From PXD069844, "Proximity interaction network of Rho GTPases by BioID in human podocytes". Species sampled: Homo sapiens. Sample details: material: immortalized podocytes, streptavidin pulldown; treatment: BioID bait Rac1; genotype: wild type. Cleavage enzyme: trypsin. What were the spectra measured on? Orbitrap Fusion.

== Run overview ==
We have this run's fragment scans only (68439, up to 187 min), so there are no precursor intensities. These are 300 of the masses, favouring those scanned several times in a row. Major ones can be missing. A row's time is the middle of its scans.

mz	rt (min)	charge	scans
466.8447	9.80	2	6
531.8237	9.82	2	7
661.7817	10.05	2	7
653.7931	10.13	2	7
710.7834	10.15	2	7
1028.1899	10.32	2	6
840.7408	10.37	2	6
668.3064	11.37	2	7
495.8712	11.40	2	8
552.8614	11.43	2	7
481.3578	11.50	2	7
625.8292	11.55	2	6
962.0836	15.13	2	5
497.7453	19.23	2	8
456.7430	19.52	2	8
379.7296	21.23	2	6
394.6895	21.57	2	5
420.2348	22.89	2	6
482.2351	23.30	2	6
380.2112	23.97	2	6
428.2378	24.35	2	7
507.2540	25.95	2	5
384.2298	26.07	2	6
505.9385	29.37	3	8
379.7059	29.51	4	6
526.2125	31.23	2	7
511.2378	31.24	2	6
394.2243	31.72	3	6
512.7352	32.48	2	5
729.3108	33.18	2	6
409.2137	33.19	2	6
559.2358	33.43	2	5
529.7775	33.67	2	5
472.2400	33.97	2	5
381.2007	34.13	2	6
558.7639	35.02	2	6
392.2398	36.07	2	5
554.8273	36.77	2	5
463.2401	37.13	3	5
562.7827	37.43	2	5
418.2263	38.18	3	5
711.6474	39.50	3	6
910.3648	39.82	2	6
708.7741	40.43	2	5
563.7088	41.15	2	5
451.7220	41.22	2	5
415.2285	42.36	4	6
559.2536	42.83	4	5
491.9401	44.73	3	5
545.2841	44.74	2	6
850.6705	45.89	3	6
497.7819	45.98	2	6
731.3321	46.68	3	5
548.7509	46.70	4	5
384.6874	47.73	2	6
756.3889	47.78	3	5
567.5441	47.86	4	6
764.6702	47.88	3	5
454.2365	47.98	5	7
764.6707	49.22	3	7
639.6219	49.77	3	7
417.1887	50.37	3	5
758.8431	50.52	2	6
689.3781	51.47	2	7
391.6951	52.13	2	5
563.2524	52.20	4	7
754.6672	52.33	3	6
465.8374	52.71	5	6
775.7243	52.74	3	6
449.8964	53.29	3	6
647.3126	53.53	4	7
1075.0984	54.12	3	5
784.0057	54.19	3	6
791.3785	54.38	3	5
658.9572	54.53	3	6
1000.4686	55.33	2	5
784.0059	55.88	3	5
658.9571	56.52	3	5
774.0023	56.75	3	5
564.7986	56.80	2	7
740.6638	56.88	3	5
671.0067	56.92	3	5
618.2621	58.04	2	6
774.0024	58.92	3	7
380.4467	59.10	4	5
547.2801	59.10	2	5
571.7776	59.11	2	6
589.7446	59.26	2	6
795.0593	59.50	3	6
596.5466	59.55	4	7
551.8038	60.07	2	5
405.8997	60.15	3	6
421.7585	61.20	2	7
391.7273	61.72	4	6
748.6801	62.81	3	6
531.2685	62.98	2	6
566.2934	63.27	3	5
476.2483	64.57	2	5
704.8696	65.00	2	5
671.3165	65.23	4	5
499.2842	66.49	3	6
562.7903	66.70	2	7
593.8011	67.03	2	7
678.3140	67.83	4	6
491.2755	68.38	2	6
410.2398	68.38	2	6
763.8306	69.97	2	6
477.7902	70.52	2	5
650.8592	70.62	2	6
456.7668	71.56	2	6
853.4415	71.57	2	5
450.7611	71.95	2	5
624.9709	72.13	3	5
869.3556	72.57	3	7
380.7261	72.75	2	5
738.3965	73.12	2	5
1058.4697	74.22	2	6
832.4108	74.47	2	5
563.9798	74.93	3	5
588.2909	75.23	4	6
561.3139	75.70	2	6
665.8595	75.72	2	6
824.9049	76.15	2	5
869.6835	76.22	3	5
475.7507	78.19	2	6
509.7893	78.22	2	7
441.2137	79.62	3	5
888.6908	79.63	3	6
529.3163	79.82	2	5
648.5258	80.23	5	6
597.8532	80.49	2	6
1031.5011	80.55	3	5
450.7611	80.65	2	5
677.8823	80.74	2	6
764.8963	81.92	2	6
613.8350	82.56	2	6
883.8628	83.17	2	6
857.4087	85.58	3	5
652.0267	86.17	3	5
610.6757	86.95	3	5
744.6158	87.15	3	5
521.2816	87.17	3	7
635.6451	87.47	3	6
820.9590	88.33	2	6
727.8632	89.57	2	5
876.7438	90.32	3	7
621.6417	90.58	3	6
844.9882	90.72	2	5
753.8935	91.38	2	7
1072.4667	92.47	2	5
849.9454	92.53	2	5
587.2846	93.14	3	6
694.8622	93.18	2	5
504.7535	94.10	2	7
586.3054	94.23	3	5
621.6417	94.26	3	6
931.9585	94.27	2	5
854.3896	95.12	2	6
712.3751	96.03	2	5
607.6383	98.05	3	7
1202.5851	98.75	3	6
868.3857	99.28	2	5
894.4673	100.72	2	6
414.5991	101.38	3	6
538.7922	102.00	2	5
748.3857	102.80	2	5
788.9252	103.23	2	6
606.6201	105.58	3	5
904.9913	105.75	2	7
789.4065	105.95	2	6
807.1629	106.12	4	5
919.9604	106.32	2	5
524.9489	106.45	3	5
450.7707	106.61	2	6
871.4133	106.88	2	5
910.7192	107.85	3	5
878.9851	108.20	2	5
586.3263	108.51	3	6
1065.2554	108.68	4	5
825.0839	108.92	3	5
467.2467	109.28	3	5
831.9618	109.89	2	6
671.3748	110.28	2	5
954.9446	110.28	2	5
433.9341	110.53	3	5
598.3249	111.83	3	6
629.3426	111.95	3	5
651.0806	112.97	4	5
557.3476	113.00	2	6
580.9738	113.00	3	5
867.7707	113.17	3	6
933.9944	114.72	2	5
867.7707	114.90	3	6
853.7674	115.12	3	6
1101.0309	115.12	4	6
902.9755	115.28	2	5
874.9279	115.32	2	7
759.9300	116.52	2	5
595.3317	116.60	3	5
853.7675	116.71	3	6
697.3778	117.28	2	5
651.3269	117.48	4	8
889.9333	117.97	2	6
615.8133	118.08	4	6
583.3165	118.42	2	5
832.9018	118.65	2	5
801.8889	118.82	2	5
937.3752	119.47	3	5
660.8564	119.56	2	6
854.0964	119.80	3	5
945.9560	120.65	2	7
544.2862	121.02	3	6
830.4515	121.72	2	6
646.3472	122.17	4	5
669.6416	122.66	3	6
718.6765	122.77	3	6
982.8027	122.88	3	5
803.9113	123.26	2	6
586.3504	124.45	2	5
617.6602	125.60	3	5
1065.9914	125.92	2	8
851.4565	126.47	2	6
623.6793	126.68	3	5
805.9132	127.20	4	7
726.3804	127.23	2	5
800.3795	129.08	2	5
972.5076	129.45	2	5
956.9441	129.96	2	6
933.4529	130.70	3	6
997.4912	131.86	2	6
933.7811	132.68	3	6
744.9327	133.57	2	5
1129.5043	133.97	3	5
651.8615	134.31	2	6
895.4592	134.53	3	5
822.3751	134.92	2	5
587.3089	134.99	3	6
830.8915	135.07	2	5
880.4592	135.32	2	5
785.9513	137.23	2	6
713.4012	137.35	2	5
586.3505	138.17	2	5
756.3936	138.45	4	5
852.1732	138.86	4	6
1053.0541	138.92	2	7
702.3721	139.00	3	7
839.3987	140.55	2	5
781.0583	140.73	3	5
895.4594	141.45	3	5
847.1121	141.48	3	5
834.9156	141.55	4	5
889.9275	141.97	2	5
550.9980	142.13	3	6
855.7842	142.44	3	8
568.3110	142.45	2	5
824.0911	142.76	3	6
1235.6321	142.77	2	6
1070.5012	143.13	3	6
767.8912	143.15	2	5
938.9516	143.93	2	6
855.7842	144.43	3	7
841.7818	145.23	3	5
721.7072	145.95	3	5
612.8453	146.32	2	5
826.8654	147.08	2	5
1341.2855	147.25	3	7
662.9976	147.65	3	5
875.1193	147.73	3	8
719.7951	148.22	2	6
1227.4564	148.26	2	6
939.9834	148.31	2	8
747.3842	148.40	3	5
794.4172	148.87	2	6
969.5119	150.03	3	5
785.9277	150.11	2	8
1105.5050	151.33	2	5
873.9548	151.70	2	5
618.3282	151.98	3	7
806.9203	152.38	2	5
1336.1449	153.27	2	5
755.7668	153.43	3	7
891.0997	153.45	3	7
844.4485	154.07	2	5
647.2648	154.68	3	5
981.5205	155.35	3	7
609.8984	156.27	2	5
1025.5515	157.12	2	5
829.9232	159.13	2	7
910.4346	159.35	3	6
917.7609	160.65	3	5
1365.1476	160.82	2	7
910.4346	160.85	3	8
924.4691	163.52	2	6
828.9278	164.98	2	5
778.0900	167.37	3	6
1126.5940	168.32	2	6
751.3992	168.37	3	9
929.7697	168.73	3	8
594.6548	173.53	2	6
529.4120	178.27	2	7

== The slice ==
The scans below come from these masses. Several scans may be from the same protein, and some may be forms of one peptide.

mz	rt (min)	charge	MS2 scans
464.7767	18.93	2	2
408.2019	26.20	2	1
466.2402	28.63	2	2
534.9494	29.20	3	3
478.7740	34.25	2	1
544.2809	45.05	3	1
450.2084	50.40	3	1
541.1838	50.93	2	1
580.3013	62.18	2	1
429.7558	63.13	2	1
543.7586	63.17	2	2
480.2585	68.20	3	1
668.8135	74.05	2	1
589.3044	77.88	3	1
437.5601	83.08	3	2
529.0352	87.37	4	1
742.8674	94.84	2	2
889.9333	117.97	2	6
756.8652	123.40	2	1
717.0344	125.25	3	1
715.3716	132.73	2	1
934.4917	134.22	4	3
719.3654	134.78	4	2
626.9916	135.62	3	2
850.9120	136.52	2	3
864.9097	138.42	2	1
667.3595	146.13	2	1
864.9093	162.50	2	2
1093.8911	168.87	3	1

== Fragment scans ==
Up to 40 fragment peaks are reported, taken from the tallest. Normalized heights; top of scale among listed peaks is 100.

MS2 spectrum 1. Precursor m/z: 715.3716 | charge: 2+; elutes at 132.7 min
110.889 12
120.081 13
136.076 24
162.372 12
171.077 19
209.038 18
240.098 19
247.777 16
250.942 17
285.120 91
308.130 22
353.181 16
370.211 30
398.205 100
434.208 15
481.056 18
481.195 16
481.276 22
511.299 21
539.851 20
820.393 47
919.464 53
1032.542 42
Peptide: (+27.99)-AANILVGENLVC(+58.01)K, 85%
Source protein: Tyrosine-protein kinase Yes (YES1, P07947) (or a close relative)
Labelled peaks: b2 171.077, b3 285.120, y2 308.130, a4 370.211, b4 398.205, y7 820.393, y8 919.464, y9 1032.542

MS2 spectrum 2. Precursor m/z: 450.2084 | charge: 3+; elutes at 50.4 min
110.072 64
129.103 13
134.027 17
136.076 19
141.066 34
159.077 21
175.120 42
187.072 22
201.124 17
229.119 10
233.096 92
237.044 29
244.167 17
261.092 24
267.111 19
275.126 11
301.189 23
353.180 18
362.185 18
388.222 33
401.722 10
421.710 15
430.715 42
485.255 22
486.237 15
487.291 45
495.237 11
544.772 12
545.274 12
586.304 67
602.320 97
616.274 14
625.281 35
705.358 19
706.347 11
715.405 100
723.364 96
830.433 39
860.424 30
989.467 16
Peptide: VC(+58.01)VEHHTFYR, 99%
Source protein: Band 4.1-like protein 2 (EPB41L2, O43491)
Labelled peaks: immonium H 110.072, immonium Y 136.076, y1 175.120, internal-VE-28 201.124, internal-VE 229.119, a2 233.096, b2 261.092, internal-EH 267.111, internal-HH 275.126, y5-18^2 353.180, y5^2 362.185, y6-18^2 421.710, y6^2 430.715, y3 485.255, y7^2 495.237, y8^2 544.772, y8^2 iso1 545.274, y4 586.304, y9-18^2 616.274, y9^2 625.281, y5-18 705.358, y5 723.364, y6 860.424, y7 989.467

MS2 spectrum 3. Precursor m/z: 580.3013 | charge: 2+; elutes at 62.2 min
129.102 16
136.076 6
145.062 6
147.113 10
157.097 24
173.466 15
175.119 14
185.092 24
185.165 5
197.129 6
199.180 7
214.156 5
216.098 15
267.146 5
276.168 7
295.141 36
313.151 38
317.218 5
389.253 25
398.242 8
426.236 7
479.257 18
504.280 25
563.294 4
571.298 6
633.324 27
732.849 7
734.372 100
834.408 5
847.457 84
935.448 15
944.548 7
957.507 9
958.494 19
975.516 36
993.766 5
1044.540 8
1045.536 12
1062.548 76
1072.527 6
Peptide: PSQLTEDITR, 99%
Source protein: Band 4.1-like protein 2 (EPB41L2, O43491)
Labelled peaks: a2 157.097, y1 175.119, b2 185.092, internal-SQ 216.098, y2 276.168, b3-18 295.141, b3 313.151, y3 389.253, a4 398.242, b4 426.236, y8-18^2 479.257, y4 504.280, p-18^2 571.298, y5 633.324, y6 734.372, y7 847.457, y8-18 957.507, y8-17 958.494, y8 975.516, y9-18 1044.540, y9 1062.548

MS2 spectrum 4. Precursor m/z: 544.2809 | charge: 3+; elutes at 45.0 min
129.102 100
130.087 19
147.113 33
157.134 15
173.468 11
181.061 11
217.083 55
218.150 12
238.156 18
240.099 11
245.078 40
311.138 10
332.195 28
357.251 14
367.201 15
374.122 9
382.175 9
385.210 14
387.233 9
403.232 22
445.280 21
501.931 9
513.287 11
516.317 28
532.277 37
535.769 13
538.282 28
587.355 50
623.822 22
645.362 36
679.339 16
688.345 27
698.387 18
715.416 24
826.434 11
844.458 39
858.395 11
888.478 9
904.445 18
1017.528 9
Peptide: (+27.99)-VKETQEDKLEGGAAK, 90%
Source protein: Band 4.1-like protein 2 (EPB41L2, O43491)
Labelled peaks: y1-18 129.102, y1-17 130.087, y1 147.113, y2 218.150, b2-18 238.156, b3-18 367.201, b3 385.210, y8^2 387.233, y5 403.232, y14^3 501.931, y6 532.277, p-18^3 538.282, y12^2 623.822, y7 645.362, y13-18^2 679.339, y13^2 688.345, b7 858.395, y9 888.478, y10 1017.528

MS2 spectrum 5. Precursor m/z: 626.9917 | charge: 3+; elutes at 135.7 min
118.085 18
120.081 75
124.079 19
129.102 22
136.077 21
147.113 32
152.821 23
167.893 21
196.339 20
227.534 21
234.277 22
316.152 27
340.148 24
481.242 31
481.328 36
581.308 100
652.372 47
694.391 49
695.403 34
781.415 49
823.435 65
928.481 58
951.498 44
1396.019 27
Peptide: (+27.99)-VRPAELEQFESTIGFK, 35%
Source protein: Band 4.1-like protein 2 (EPB41L2, O43491), if the peptide is right
Labelled peaks: immonium F 120.081, y1-18 129.102, y1 147.113, b5 581.308, y6 652.372, b6 694.391, y7 781.415, b7 823.435, y8 928.481, b8 951.498

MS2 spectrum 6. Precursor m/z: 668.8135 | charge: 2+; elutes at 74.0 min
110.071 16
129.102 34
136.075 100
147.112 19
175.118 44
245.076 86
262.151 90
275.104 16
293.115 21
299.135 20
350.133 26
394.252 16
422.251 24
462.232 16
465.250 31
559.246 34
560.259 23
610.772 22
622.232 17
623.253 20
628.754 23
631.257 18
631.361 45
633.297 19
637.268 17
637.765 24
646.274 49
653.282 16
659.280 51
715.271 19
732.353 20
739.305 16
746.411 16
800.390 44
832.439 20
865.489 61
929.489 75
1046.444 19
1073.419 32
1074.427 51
Peptide: DEYPSNPM(+15.99)VLR, 99%
Source protein: Cell surface hyaluronidase CEMIP2 (CEMIP2, Q9UHN6)
Labelled peaks: immonium Y 136.075, y1 175.118, b2 245.076, internal-PSN 299.135, y8^2 465.250, y5 631.361, y7 832.439, y8-64 865.489, y8 929.489

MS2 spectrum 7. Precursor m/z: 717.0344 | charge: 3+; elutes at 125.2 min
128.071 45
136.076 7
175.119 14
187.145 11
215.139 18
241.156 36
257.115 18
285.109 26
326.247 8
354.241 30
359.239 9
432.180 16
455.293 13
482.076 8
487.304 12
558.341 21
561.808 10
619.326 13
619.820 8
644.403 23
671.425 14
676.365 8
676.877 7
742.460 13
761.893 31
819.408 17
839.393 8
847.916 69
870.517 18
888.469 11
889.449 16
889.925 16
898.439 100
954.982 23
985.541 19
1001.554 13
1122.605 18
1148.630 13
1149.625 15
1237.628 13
Peptide: (+27.99)-IVITGDGDIDHDQALAQAIR, 85%
Source protein: Band 4.1-like protein 2 (EPB41L2, O43491)
Labelled peaks: y1 175.119, internal-IT-28 187.145, internal-IT 215.139, b2 241.156, a3 326.247, b3 354.241, y3 359.239, b4 455.293, y4 487.304, y5 558.341, y10^2 561.808, y11^2 619.326, y6 671.425, y7 742.460, y14^2 761.893, y15^2 819.408, y16-17^2 839.393, y16^2 847.916, y8 870.517, y17-18^2 889.449, y17-17^2 889.925, y17^2 898.439, y18^2 954.982, y9 985.541, y10 1122.605, y11 1237.628

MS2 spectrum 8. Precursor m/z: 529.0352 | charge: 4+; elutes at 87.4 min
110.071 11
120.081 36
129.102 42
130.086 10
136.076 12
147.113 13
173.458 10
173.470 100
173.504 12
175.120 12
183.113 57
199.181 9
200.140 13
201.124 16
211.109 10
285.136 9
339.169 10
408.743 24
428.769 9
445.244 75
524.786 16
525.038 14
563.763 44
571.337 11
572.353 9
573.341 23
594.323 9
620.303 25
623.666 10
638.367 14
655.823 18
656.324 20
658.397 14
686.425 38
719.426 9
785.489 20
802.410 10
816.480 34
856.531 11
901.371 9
Peptide: QVQFHQGFGDLAVLKPSNK, 90%
Source protein: Unconventional myosin-Ie (MYO1E, Q12965)
Labelled peaks: immonium H 110.071, immonium F 120.081, y1-18 129.102, y1-17 130.086, y1 147.113, a2 200.140, b2-17 211.109, internal-FH 285.136, b3-17 339.169, y8^2 428.769, y4 445.244, p-17^4 524.786, p-17^4 iso1 525.038, b10-18^2 563.763, y11^2 571.337, y5 573.341, b11-18^2 620.303, b12-18^2 655.823, b12-18^2 iso1 656.324, y6 686.425, y7 785.489, y8 856.531

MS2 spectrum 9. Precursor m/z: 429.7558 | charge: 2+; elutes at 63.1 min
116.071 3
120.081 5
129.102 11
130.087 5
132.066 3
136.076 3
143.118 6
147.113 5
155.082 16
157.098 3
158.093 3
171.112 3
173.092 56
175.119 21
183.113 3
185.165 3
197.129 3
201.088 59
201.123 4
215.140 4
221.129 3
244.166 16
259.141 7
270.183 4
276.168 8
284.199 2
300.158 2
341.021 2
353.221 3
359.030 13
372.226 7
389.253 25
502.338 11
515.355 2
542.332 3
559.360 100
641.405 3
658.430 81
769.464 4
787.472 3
Peptide: AEVGILTR, 98%
Source protein: Cell surface hyaluronidase CEMIP2 (CEMIP2, Q9UHN6) (or a close relative)
Labelled peaks: internal-VG-28 129.102, internal-GI-28 143.118, internal-VG 157.098, y1-17 158.093, internal-GI 171.112, a2 173.092, y1 175.119, internal-LT-18 197.129, b2 201.088, internal-LT 215.140, y2-17 259.141, internal-VGI 270.183, y2 276.168, internal-GIL 284.199, b3 300.158, y3-17 372.226, y3 389.253, y4 502.338, y5-17 542.332, y5 559.360, y6-17 641.405, y6 658.430, y7-18 769.464, y7 787.472

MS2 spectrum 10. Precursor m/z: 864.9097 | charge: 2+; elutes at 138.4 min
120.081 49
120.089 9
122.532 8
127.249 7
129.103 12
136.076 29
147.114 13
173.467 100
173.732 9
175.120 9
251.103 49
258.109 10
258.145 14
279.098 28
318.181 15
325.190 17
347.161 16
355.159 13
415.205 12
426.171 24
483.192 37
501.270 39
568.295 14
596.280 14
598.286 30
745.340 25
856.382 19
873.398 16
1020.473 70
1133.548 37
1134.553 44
Peptide: DYFGLLFQES(+27.99)PEQK, 90%
Source protein: Band 4.1-like protein 2 (EPB41L2, O43491)
Labelled peaks: immonium F 120.081, y1-18 129.103, immonium Y 136.076, y1 147.114, a2 251.103, internal-QE 258.109, y2-17 258.145, b2 279.098, internal-FGL 318.181, b3 426.171, b4 483.192, y4 501.270, b5 596.280, y5-18 598.286, y6 745.340, y7-17 856.382, y7 873.398, y8 1020.473, y9 1133.548, y9 iso1 1134.553

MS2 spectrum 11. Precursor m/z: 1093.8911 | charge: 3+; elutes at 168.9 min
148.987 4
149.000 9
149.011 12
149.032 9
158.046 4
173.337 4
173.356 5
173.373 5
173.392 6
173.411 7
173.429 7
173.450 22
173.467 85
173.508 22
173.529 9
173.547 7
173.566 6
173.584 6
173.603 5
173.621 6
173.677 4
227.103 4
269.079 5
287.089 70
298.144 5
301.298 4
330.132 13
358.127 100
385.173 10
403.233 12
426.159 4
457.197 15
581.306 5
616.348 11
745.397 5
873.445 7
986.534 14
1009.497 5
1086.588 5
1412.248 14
Peptide: (+27.99)-EEAVPEASPVTQAGASVITVETVIQENVGAQK, 40%
Source protein: Band 4.1-like protein 2 (EPB41L2, O43491), if the peptide is right
Labelled peaks: b1 158.046, internal-PE 227.103, b2-18 269.079, b2 287.089, internal-PEA 298.144, a3 330.132, b3 358.127, internal-PEAS 385.173, y4 403.233, b4 457.197, y6 616.348, y7 745.397, y8 873.445, y9 986.534, y28^2 1412.248

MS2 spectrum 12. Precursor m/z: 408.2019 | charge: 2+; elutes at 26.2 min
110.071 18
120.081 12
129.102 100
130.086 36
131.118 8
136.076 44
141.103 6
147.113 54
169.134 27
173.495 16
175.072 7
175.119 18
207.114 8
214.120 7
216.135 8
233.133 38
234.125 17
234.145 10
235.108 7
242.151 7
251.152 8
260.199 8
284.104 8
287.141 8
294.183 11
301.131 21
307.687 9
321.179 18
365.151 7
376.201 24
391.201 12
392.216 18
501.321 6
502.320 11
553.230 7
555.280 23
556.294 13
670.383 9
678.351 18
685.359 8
Peptide: M(+15.99)IYASSK, 95%
Source protein: Cofilin-1 (CFL1, P23528) (or a close relative)
Labelled peaks: y1-18 129.102, y1-17 130.086, immonium Y 136.076, y1 147.113, y2-18 216.135, a2 233.133, y2 234.145, y3 321.179, y4 392.216, y5 555.280

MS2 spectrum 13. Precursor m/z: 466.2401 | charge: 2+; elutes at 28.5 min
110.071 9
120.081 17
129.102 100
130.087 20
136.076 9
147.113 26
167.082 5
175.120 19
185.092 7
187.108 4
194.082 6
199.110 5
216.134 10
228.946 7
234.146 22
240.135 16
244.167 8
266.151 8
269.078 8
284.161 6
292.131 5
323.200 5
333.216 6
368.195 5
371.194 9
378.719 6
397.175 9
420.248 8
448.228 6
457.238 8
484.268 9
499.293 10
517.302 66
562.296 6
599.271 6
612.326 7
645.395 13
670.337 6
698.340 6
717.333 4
Peptide: (+27.99)-EEKPSVSK, 85%
Source protein: Band 4.1-like protein 2 (EPB41L2, O43491)
Labelled peaks: y1-18 129.102, y1-17 130.087, y1 147.113, internal-PS-18 167.082, internal-PS 185.092, internal-SV 187.108, y2-18 216.134, y2 234.146, internal-PSV-18 266.151, b2-18 269.078, internal-PSV 284.161, y6^2 323.200, y3 333.216, internal-PSVS 371.194, y7-18^2 378.719, b3-18 397.175, y4 420.248, p-18^2 457.238, y5-18 499.293, y5 517.302, b5 599.271, y6 645.395, b6 698.340

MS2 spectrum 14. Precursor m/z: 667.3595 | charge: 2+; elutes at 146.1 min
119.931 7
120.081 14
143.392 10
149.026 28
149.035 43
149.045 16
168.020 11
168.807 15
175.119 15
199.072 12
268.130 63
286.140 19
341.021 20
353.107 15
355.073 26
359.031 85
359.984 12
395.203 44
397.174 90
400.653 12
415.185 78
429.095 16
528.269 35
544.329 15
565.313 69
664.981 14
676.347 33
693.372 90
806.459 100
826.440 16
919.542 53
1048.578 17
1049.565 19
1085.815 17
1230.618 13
Peptide: (+27.99)-LGSELIQGLGYR, 90%
Source protein: Cell surface hyaluronidase CEMIP2 (CEMIP2, Q9UHN6)
Labelled peaks: y1 175.119, b3-18 268.130, b3 286.140, y3 395.203, b4-18 397.174, b4 415.185, b5 528.269, y5 565.313, y6-17 676.347, y6 693.372, y7 806.459, b8 826.440, y8 919.542, y9 1048.578

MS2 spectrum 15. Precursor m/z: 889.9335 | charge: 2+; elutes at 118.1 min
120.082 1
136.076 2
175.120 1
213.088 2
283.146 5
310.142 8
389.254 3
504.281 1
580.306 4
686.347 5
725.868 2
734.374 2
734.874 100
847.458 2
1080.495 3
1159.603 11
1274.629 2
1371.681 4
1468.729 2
Relative to scan 3, this peptide measures about 619.26 Da heavier. Recurring here: scan 3's y1, y3, y4, y6 and y7.
Peptide: FYPPDPSQLTEDITR, 99%
Source protein: Band 4.1-like protein 2 (EPB41L2, O43491)
Labelled peaks: immonium F 120.082, immonium Y 136.076, y1 175.120, internal-PD 213.088, a2 283.146, internal-PPD 310.142, y3 389.254, y4 504.281, y10^2 580.306, y12^2 686.347, y13-18^2 725.868, y6 734.374, y13^2 734.874, y7 847.458, y10 1159.603, y11 1274.629, y12 1371.681, y13 1468.729

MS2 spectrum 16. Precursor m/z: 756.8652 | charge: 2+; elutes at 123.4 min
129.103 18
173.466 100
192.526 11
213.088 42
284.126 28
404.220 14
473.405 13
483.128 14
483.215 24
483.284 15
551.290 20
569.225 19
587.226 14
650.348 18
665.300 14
Peptide: (+27.99)-SPASDTYIVFGEAK, 35%; alternatively S(+27.99)PASDTYIVFGEAK, 5%
Positional isomers that this scan does not fully resolve.
Source protein: Nascent polypeptide-associated complex subunit alpha (NACA, Q13765), if the peptide is right
Labelled peaks under the best match: y1-18 129.103, b2 213.088, b3 284.126, y4 404.220, y5 551.290, b6-18 569.225, b6 587.226, y6 650.348

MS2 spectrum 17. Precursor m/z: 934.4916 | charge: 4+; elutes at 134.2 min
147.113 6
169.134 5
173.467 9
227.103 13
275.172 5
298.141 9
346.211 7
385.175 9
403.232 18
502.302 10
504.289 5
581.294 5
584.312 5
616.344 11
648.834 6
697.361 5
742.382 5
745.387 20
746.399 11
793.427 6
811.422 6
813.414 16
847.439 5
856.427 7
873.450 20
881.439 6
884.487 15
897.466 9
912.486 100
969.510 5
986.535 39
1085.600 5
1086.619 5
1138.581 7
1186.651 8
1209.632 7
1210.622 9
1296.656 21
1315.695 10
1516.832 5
Peptide: VVEREEAVPEASPVTQAGASVITVETVIQENVGAQK, 99%
Source protein: Band 4.1-like protein 2 (EPB41L2, O43491)
Labelled peaks: y1 147.113, internal-PE 227.103, y2 275.172, internal-PEA 298.141, y3 346.211, internal-PEAS 385.175, y4 403.232, y5 502.302, internal-PEASPV 581.294, y6 616.344, b12^2 648.834, b13^2 697.361, b6 742.382, y7 745.387, b7 813.414, y8-17 856.427, y8 873.450, a8 884.487, b8 912.486, y9-17 969.510, y9 986.535, y10 1085.600, b10 1138.581, y11 1186.651, b11 1209.632, b12 1296.656, y12 1315.695

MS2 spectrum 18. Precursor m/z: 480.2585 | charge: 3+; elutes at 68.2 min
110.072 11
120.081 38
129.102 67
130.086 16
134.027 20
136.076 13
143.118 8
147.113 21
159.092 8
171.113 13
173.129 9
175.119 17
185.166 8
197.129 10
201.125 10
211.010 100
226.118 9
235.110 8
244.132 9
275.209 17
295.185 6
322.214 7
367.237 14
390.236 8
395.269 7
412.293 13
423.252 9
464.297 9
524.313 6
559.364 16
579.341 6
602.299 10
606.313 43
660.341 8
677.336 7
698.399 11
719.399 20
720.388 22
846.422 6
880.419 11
Peptide: KAVLFC(+58.01)LSEDKK, 99%
Source protein: Cofilin-1 (CFL1, P23528)
Labelled peaks: immonium F 120.081, y1-18 129.102, y1-17 130.086, y1 147.113, y2 275.209, y3 390.236, b4-17 395.269, b4 412.293, b5 559.364, y5 606.313, y6 719.399, b6 720.388, y7 880.419

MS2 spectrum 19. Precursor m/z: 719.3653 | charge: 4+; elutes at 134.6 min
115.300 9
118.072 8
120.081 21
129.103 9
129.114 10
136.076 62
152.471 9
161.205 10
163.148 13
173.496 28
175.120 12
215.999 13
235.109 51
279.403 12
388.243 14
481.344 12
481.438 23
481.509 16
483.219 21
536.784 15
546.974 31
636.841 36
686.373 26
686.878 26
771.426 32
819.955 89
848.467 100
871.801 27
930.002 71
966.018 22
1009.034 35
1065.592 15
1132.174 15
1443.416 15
Peptide: DFPGAAGEISAYGPGLVSIAVVQDGDGRR, 90%
Source protein: Band 4.1-like protein 2 (EPB41L2, O43491)
Labelled peaks: immonium F 120.081, immonium R 129.114, immonium Y 136.076, y1 175.120, a2 235.109, y3 388.243, y10^2 536.784, y16^3 546.974, y12^2 636.841, y13^2 686.373, y13^2 iso1 686.878, y15^2 771.426, y16^2 819.955, y17^2 848.467, y18^2 930.002, y20^2 1009.034, y21^2 1065.592

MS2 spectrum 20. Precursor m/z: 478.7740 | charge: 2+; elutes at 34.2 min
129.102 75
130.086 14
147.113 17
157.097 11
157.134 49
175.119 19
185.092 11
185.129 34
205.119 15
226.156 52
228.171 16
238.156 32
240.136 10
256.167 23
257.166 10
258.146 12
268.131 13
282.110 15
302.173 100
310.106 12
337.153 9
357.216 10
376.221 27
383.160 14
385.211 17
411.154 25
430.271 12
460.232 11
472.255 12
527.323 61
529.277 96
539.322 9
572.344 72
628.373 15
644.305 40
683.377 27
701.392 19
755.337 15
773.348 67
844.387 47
Peptide: (+27.99)-KVEPVTQK, 55%; alternatively K(+27.99)VEPVTQK, 35%
Positional isomers that this scan does not fully resolve.
Source protein: Band 4.1-like protein 2 (EPB41L2, O43491)
Labelled peaks under the best match: a1 129.102, y1-17 130.086, y1 147.113, b1 157.097, a2 228.171, b2-18 238.156, b2 256.167, y2-17 258.146, a3 357.216, y3 376.221, b3 385.211, y5 572.344, y6-18 683.377, y6 701.392

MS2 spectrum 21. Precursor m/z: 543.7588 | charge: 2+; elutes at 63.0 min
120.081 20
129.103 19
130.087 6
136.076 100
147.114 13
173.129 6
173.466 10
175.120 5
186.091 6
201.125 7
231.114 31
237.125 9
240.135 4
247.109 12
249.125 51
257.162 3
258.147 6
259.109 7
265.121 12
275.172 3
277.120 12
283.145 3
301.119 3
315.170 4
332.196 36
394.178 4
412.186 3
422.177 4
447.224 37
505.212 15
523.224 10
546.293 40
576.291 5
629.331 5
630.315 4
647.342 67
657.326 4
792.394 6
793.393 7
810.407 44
Peptide: EFYTVDGQK, 99%
Source protein: Cell surface hyaluronidase CEMIP2 (CEMIP2, Q9UHN6)
Labelled peaks: immonium F 120.081, y1-18 129.103, y1-17 130.087, immonium Y 136.076, y1 147.114, internal-TV-28 173.129, internal-GQ 186.091, internal-TV 201.125, internal-YT-28 237.125, internal-YT-18 247.109, a2 249.125, y2-18 257.162, y2-17 258.147, b2-18 259.109, internal-YT 265.121, y2 275.172, b2 277.120, internal-DGQ 301.119, y3-17 315.170, y3 332.196, b3-18 422.177, y4 447.224, b4-18 523.224, y5 546.293, y6-18 629.331, y6-17 630.315, y6 647.342, y7-18 792.394, y7 810.407

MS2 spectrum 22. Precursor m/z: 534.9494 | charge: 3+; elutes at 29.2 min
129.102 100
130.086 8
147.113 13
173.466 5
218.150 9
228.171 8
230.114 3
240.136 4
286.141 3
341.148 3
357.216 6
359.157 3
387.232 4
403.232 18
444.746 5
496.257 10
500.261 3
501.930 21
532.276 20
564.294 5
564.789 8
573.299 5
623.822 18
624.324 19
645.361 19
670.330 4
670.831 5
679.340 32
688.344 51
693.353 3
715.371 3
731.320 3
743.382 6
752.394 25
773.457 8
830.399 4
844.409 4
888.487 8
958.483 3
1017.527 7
Against scan 4, the neutral mass is about 27.99 Da lighter. Shared peaks include that scan's y6, y7, y8^2, y9, y10, y12^2, y13^2 and y14^3. Moved by the same mass: that scan's b3 to 357.216, b7 to 830.399.
Peptide: VKETQEDKLEGGAAK, 99%
Source protein: Band 4.1-like protein 2 (EPB41L2, O43491)
Labelled peaks: y1-18 129.102, y1-17 130.086, y1 147.113, y2 218.150, b2 228.171, internal-TQ 230.114, internal-ETQ-18 341.148, b3 357.216, internal-ETQ 359.157, y8^2 387.232, y5 403.232, y9^2 444.746, y10-18^2 500.261, y14^3 501.930, y6 532.276, y11-18^2 564.294, y11-17^2 564.789, y11^2 573.299, y12^2 623.822, y12^2 iso1 624.324, y7 645.361, y13-18^2 679.340, y13^2 688.344, b13^2 693.353, b6 715.371, y14-18^2 743.382, y14^2 752.394, y8 773.457, b7 830.399, y9 888.487, b8 958.483, y10 1017.527

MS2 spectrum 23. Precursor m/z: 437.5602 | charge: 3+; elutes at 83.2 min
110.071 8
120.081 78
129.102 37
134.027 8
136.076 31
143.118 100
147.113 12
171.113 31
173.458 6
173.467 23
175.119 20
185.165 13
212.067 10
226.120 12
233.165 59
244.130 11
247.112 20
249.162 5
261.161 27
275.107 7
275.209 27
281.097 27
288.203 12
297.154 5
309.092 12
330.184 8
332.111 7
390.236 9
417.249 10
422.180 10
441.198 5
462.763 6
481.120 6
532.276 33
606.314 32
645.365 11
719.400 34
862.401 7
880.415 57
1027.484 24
Compared with scan 18, this peptide measures about 128.09 Da lighter. Recurring here: scan 18's y1, y2, y3, y5, y6 and y7.
Peptide: AVLFC(+58.01)LSEDKK, 99%
Source protein: Cofilin-1 (CFL1, P23528)
Labelled peaks: immonium F 120.081, y1-18 129.102, a2 143.118, y1 147.113, b2 171.113, internal-LF-28 233.165, internal-DK 244.130, internal-C(+58.01)L-28 247.112, internal-LF 261.161, internal-C(+58.01)L 275.107, y2 275.209, internal-FC(+58.01)-28 281.097, internal-FC(+58.01) 309.092, internal-SED 332.111, y3 390.236, internal-LFC(+58.01) 422.180, y5 606.314, y6 719.400, y7-18 862.401, y7 880.415, y8 1027.484

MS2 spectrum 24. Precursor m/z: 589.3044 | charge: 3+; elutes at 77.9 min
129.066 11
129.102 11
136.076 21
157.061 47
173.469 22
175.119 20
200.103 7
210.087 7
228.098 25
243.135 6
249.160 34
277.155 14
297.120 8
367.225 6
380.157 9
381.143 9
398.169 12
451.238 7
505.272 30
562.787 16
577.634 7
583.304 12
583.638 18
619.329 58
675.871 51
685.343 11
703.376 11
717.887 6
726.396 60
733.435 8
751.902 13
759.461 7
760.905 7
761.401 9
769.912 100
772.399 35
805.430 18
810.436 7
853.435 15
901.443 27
Peptide: (+27.99)-QASTLIDRPAPHFER, 85%
Source protein: Band 4.1-like protein 2 (EPB41L2, O43491)
Labelled peaks: a1 129.066, b1 157.061, y1 175.119, a2 200.103, b2-18 210.087, b2 228.098, b3-18 297.120, b4-18 398.169, y8^2 505.272, y9^2 562.787, p-18^3 583.304, p-18^3 iso1 583.638, y10^2 619.329, y11^2 675.871, y5 685.343, y12-17^2 717.887, y12^2 726.396, y13-18^2 760.905, y13-17^2 761.401, y13^2 769.912, y14^2 805.430, y7 853.435

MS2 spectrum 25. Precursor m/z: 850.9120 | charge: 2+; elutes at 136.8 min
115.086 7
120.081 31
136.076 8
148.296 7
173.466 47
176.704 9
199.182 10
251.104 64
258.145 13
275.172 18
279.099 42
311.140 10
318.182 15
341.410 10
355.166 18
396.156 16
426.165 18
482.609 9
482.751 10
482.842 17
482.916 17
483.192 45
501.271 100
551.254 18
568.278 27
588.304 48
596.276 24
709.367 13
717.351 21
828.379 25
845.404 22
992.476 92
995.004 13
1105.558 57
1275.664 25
Compared with scan 10, this peptide measures about 28.00 Da lighter. Shared peaks include scan 10's b2, b3, b4, b5 and y4. Shifted by that mass: scan 10's y6 to 717.351, y7 to 845.404, y8 to 992.476, y9 to 1105.558.
Peptide: DYFGLLFQESPEQK, 99%
Source protein: Band 4.1-like protein 2 (EPB41L2, O43491)
Labelled peaks: immonium F 120.081, immonium Y 136.076, a2 251.104, y2-17 258.145, y2 275.172, b2 279.099, internal-YF 311.140, internal-FGL 318.182, internal-PEQ 355.166, b3 426.165, b4 483.192, y4 501.271, a5 568.278, y5 588.304, b5 596.276, b6 709.367, y6 717.351, y7-17 828.379, y7 845.404, y8 992.476, y9 1105.558, y11 1275.664

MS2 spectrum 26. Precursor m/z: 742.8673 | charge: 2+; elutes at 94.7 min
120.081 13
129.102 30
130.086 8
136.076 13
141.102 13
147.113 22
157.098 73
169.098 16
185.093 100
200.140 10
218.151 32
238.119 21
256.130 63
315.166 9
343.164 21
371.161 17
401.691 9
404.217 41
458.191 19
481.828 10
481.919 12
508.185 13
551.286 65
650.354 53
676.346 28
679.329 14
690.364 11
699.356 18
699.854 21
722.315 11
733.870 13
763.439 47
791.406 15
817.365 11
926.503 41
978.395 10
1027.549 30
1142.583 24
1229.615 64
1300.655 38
Peptide: SPASDTYIVFGEAK, 99%
Source protein: Nascent polypeptide-associated complex subunit alpha (NACA, Q13765)
Labelled peaks: immonium F 120.081, y1-18 129.102, y1-17 130.086, immonium Y 136.076, internal-PA-28 141.102, y1 147.113, a2 157.098, internal-PA 169.098, b2 185.093, y2-18 200.140, y2 218.151, b3-18 238.119, b3 256.130, a4 315.166, b4 343.164, internal-PASD 371.161, y4 404.217, b5 458.191, y5 551.286, y6 650.354, y13^2 699.356, y13^2 iso1 699.854, p-18^2 733.870, y7 763.439, y8 926.503, y9 1027.549, y10 1142.583, y11 1229.615, y12 1300.655

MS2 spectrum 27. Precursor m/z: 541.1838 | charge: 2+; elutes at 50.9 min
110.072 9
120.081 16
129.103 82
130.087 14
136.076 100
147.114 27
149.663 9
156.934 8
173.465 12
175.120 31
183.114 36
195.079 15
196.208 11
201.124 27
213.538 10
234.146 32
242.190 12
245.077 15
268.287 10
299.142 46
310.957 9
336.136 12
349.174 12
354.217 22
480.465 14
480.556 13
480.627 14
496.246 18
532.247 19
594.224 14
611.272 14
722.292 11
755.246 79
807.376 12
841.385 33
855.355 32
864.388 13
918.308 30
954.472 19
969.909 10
Peptide: YYC(+58.01)EEC(+58.01)R, 98%
Source protein: Ubiquitin carboxyl-terminal hydrolase 12 (USP12, O75317)
Labelled peaks: immonium Y 136.076, y1 175.120, a2 299.142, y2 336.136, y4 594.224, y5 755.246, y6 918.308

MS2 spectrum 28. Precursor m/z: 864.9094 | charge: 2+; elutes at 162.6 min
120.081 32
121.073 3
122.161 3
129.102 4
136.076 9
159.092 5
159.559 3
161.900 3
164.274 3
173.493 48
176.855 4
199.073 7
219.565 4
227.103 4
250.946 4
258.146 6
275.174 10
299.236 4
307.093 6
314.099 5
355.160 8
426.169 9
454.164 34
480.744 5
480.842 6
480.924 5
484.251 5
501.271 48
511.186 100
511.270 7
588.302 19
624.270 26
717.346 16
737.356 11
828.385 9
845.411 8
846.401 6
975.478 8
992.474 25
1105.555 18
Relative to scan 25, this peptide measures about 27.99 Da heavier. Recurring here: that scan's y2, y4, y5, y6, y7, y8 and y9. Moved by the same mass: that scan's b2 to 307.093, b3 to 454.164, b4 to 511.186, b5 to 624.270, b6 to 737.356.
Peptide: (+27.99)-DYFGLLFQESPEQK, 90%
Source protein: Band 4.1-like protein 2 (EPB41L2, O43491)
Labelled peaks: immonium F 120.081, y1-18 129.102, immonium Y 136.076, internal-PE 227.103, y2-17 258.146, y2 275.174, b2 307.093, a3 426.169, b3 454.164, y4 501.271, b4 511.186, y5 588.302, b5 624.270, y6 717.346, b6 737.356, y7-17 828.385, y7 845.411, y8 992.474, y9 1105.555

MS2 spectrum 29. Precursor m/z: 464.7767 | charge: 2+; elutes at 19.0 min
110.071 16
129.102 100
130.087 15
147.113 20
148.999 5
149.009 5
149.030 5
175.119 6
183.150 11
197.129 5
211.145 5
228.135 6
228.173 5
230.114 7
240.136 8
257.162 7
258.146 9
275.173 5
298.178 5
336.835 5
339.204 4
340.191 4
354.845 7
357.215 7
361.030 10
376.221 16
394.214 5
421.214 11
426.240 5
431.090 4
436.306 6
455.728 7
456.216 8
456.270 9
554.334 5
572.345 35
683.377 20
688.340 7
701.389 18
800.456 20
Peptide: KVEPVTQK, 99%
Source protein: Band 4.1-like protein 2 (EPB41L2, O43491)
Labelled peaks: y1-18 129.102, y1-17 130.087, y1 147.113, internal-PV 197.129, b2-17 211.145, b2 228.173, internal-TQ 230.114, y2-18 257.162, y2-17 258.146, y2 275.173, internal-PVT 298.178, b3-18 339.204, b3-17 340.191, b3 357.215, y3 376.221, internal-PVTQ 426.240, p-17^2 456.270, y5-18 554.334, y5 572.345, y6-18 683.377, y6 701.389, y7 800.456

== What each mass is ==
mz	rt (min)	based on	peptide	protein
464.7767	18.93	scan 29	KVEPVTQK	EPB41L2
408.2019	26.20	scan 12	M(+15.99)IYASSK	CFL1 (or a close relative)
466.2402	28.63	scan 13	(+27.99)-EEKPSVSK	EPB41L2
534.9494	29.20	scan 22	VKETQEDKLEGGAAK	EPB41L2
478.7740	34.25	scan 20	(+27.99)-KVEPVTQK (site uncertain)	EPB41L2
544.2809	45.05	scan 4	(+27.99)-VKETQEDKLEGGAAK	EPB41L2
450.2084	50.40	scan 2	VC(+58.01)VEHHTFYR	EPB41L2
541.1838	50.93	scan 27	YYC(+58.01)EEC(+58.01)R	USP12
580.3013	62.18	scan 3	PSQLTEDITR	EPB41L2
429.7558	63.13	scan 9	AEVGILTR	CEMIP2 (or a close relative)
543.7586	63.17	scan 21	EFYTVDGQK	CEMIP2
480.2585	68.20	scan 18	KAVLFC(+58.01)LSEDKK	CFL1
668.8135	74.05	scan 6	DEYPSNPM(+15.99)VLR	CEMIP2
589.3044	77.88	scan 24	(+27.99)-QASTLIDRPAPHFER	EPB41L2
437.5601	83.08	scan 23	AVLFC(+58.01)LSEDKK	CFL1
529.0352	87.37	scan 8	QVQFHQGFGDLAVLKPSNK	MYO1E
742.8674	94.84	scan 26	SPASDTYIVFGEAK	NACA
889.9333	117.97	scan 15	FYPPDPSQLTEDITR	EPB41L2
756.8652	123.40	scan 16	(+27.99)-SPASDTYIVFGEAK (only a guess)	NACA, if the peptide is right
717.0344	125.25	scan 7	(+27.99)-IVITGDGDIDHDQALAQAIR	EPB41L2
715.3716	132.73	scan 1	(+27.99)-AANILVGENLVC(+58.01)K	YES1 (or a close relative)
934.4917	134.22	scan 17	VVEREEAVPEASPVTQAGASVITVETVIQENVGAQK	EPB41L2
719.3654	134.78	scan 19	DFPGAAGEISAYGPGLVSIAVVQDGDGRR	EPB41L2
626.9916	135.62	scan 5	(+27.99)-VRPAELEQFESTIGFK (only a guess)	EPB41L2, if the peptide is right
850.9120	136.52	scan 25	DYFGLLFQESPEQK	EPB41L2
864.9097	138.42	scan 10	DYFGLLFQES(+27.99)PEQK	EPB41L2
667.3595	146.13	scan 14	(+27.99)-LGSELIQGLGYR	CEMIP2
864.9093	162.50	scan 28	(+27.99)-DYFGLLFQESPEQK	EPB41L2
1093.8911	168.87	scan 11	(+27.99)-EEAVPEASPVTQAGASVITVETVIQENVGAQK (only a guess)	EPB41L2, if the peptide is right

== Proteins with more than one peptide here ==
- Scans 2, 3, 4, 7, 10, 13, 15, 17, 19, 20, 22, 24, 25, 28 and 29: 11 peptides of Band 4.1-like protein 2 (EPB41L2, O43491). These scans cover residues 145-152, 177-191, 257-270, 296-310, 487-496, 527-541, 566-594, 725-732, 787-822 and 958-977 of its 1005 residues. Scans 5 and 11 may belong here too.
- Scans 6, 9, 14 and 21: 4 peptides of Cell surface hyaluronidase CEMIP2 (CEMIP2, Q9UHN6). These scans cover residues 334-345, 382-390, 483-490 and 1013-1023 of its 1383 residues. 1 of the peptides could also come from a close relative.
- Scans 12, 18 and 23: 3 peptides of Cofilin-1 (CFL1, P23528). These scans cover residues 34-45 and 115-121 of its 166 residues. 1 of the peptides could also come from a close relative.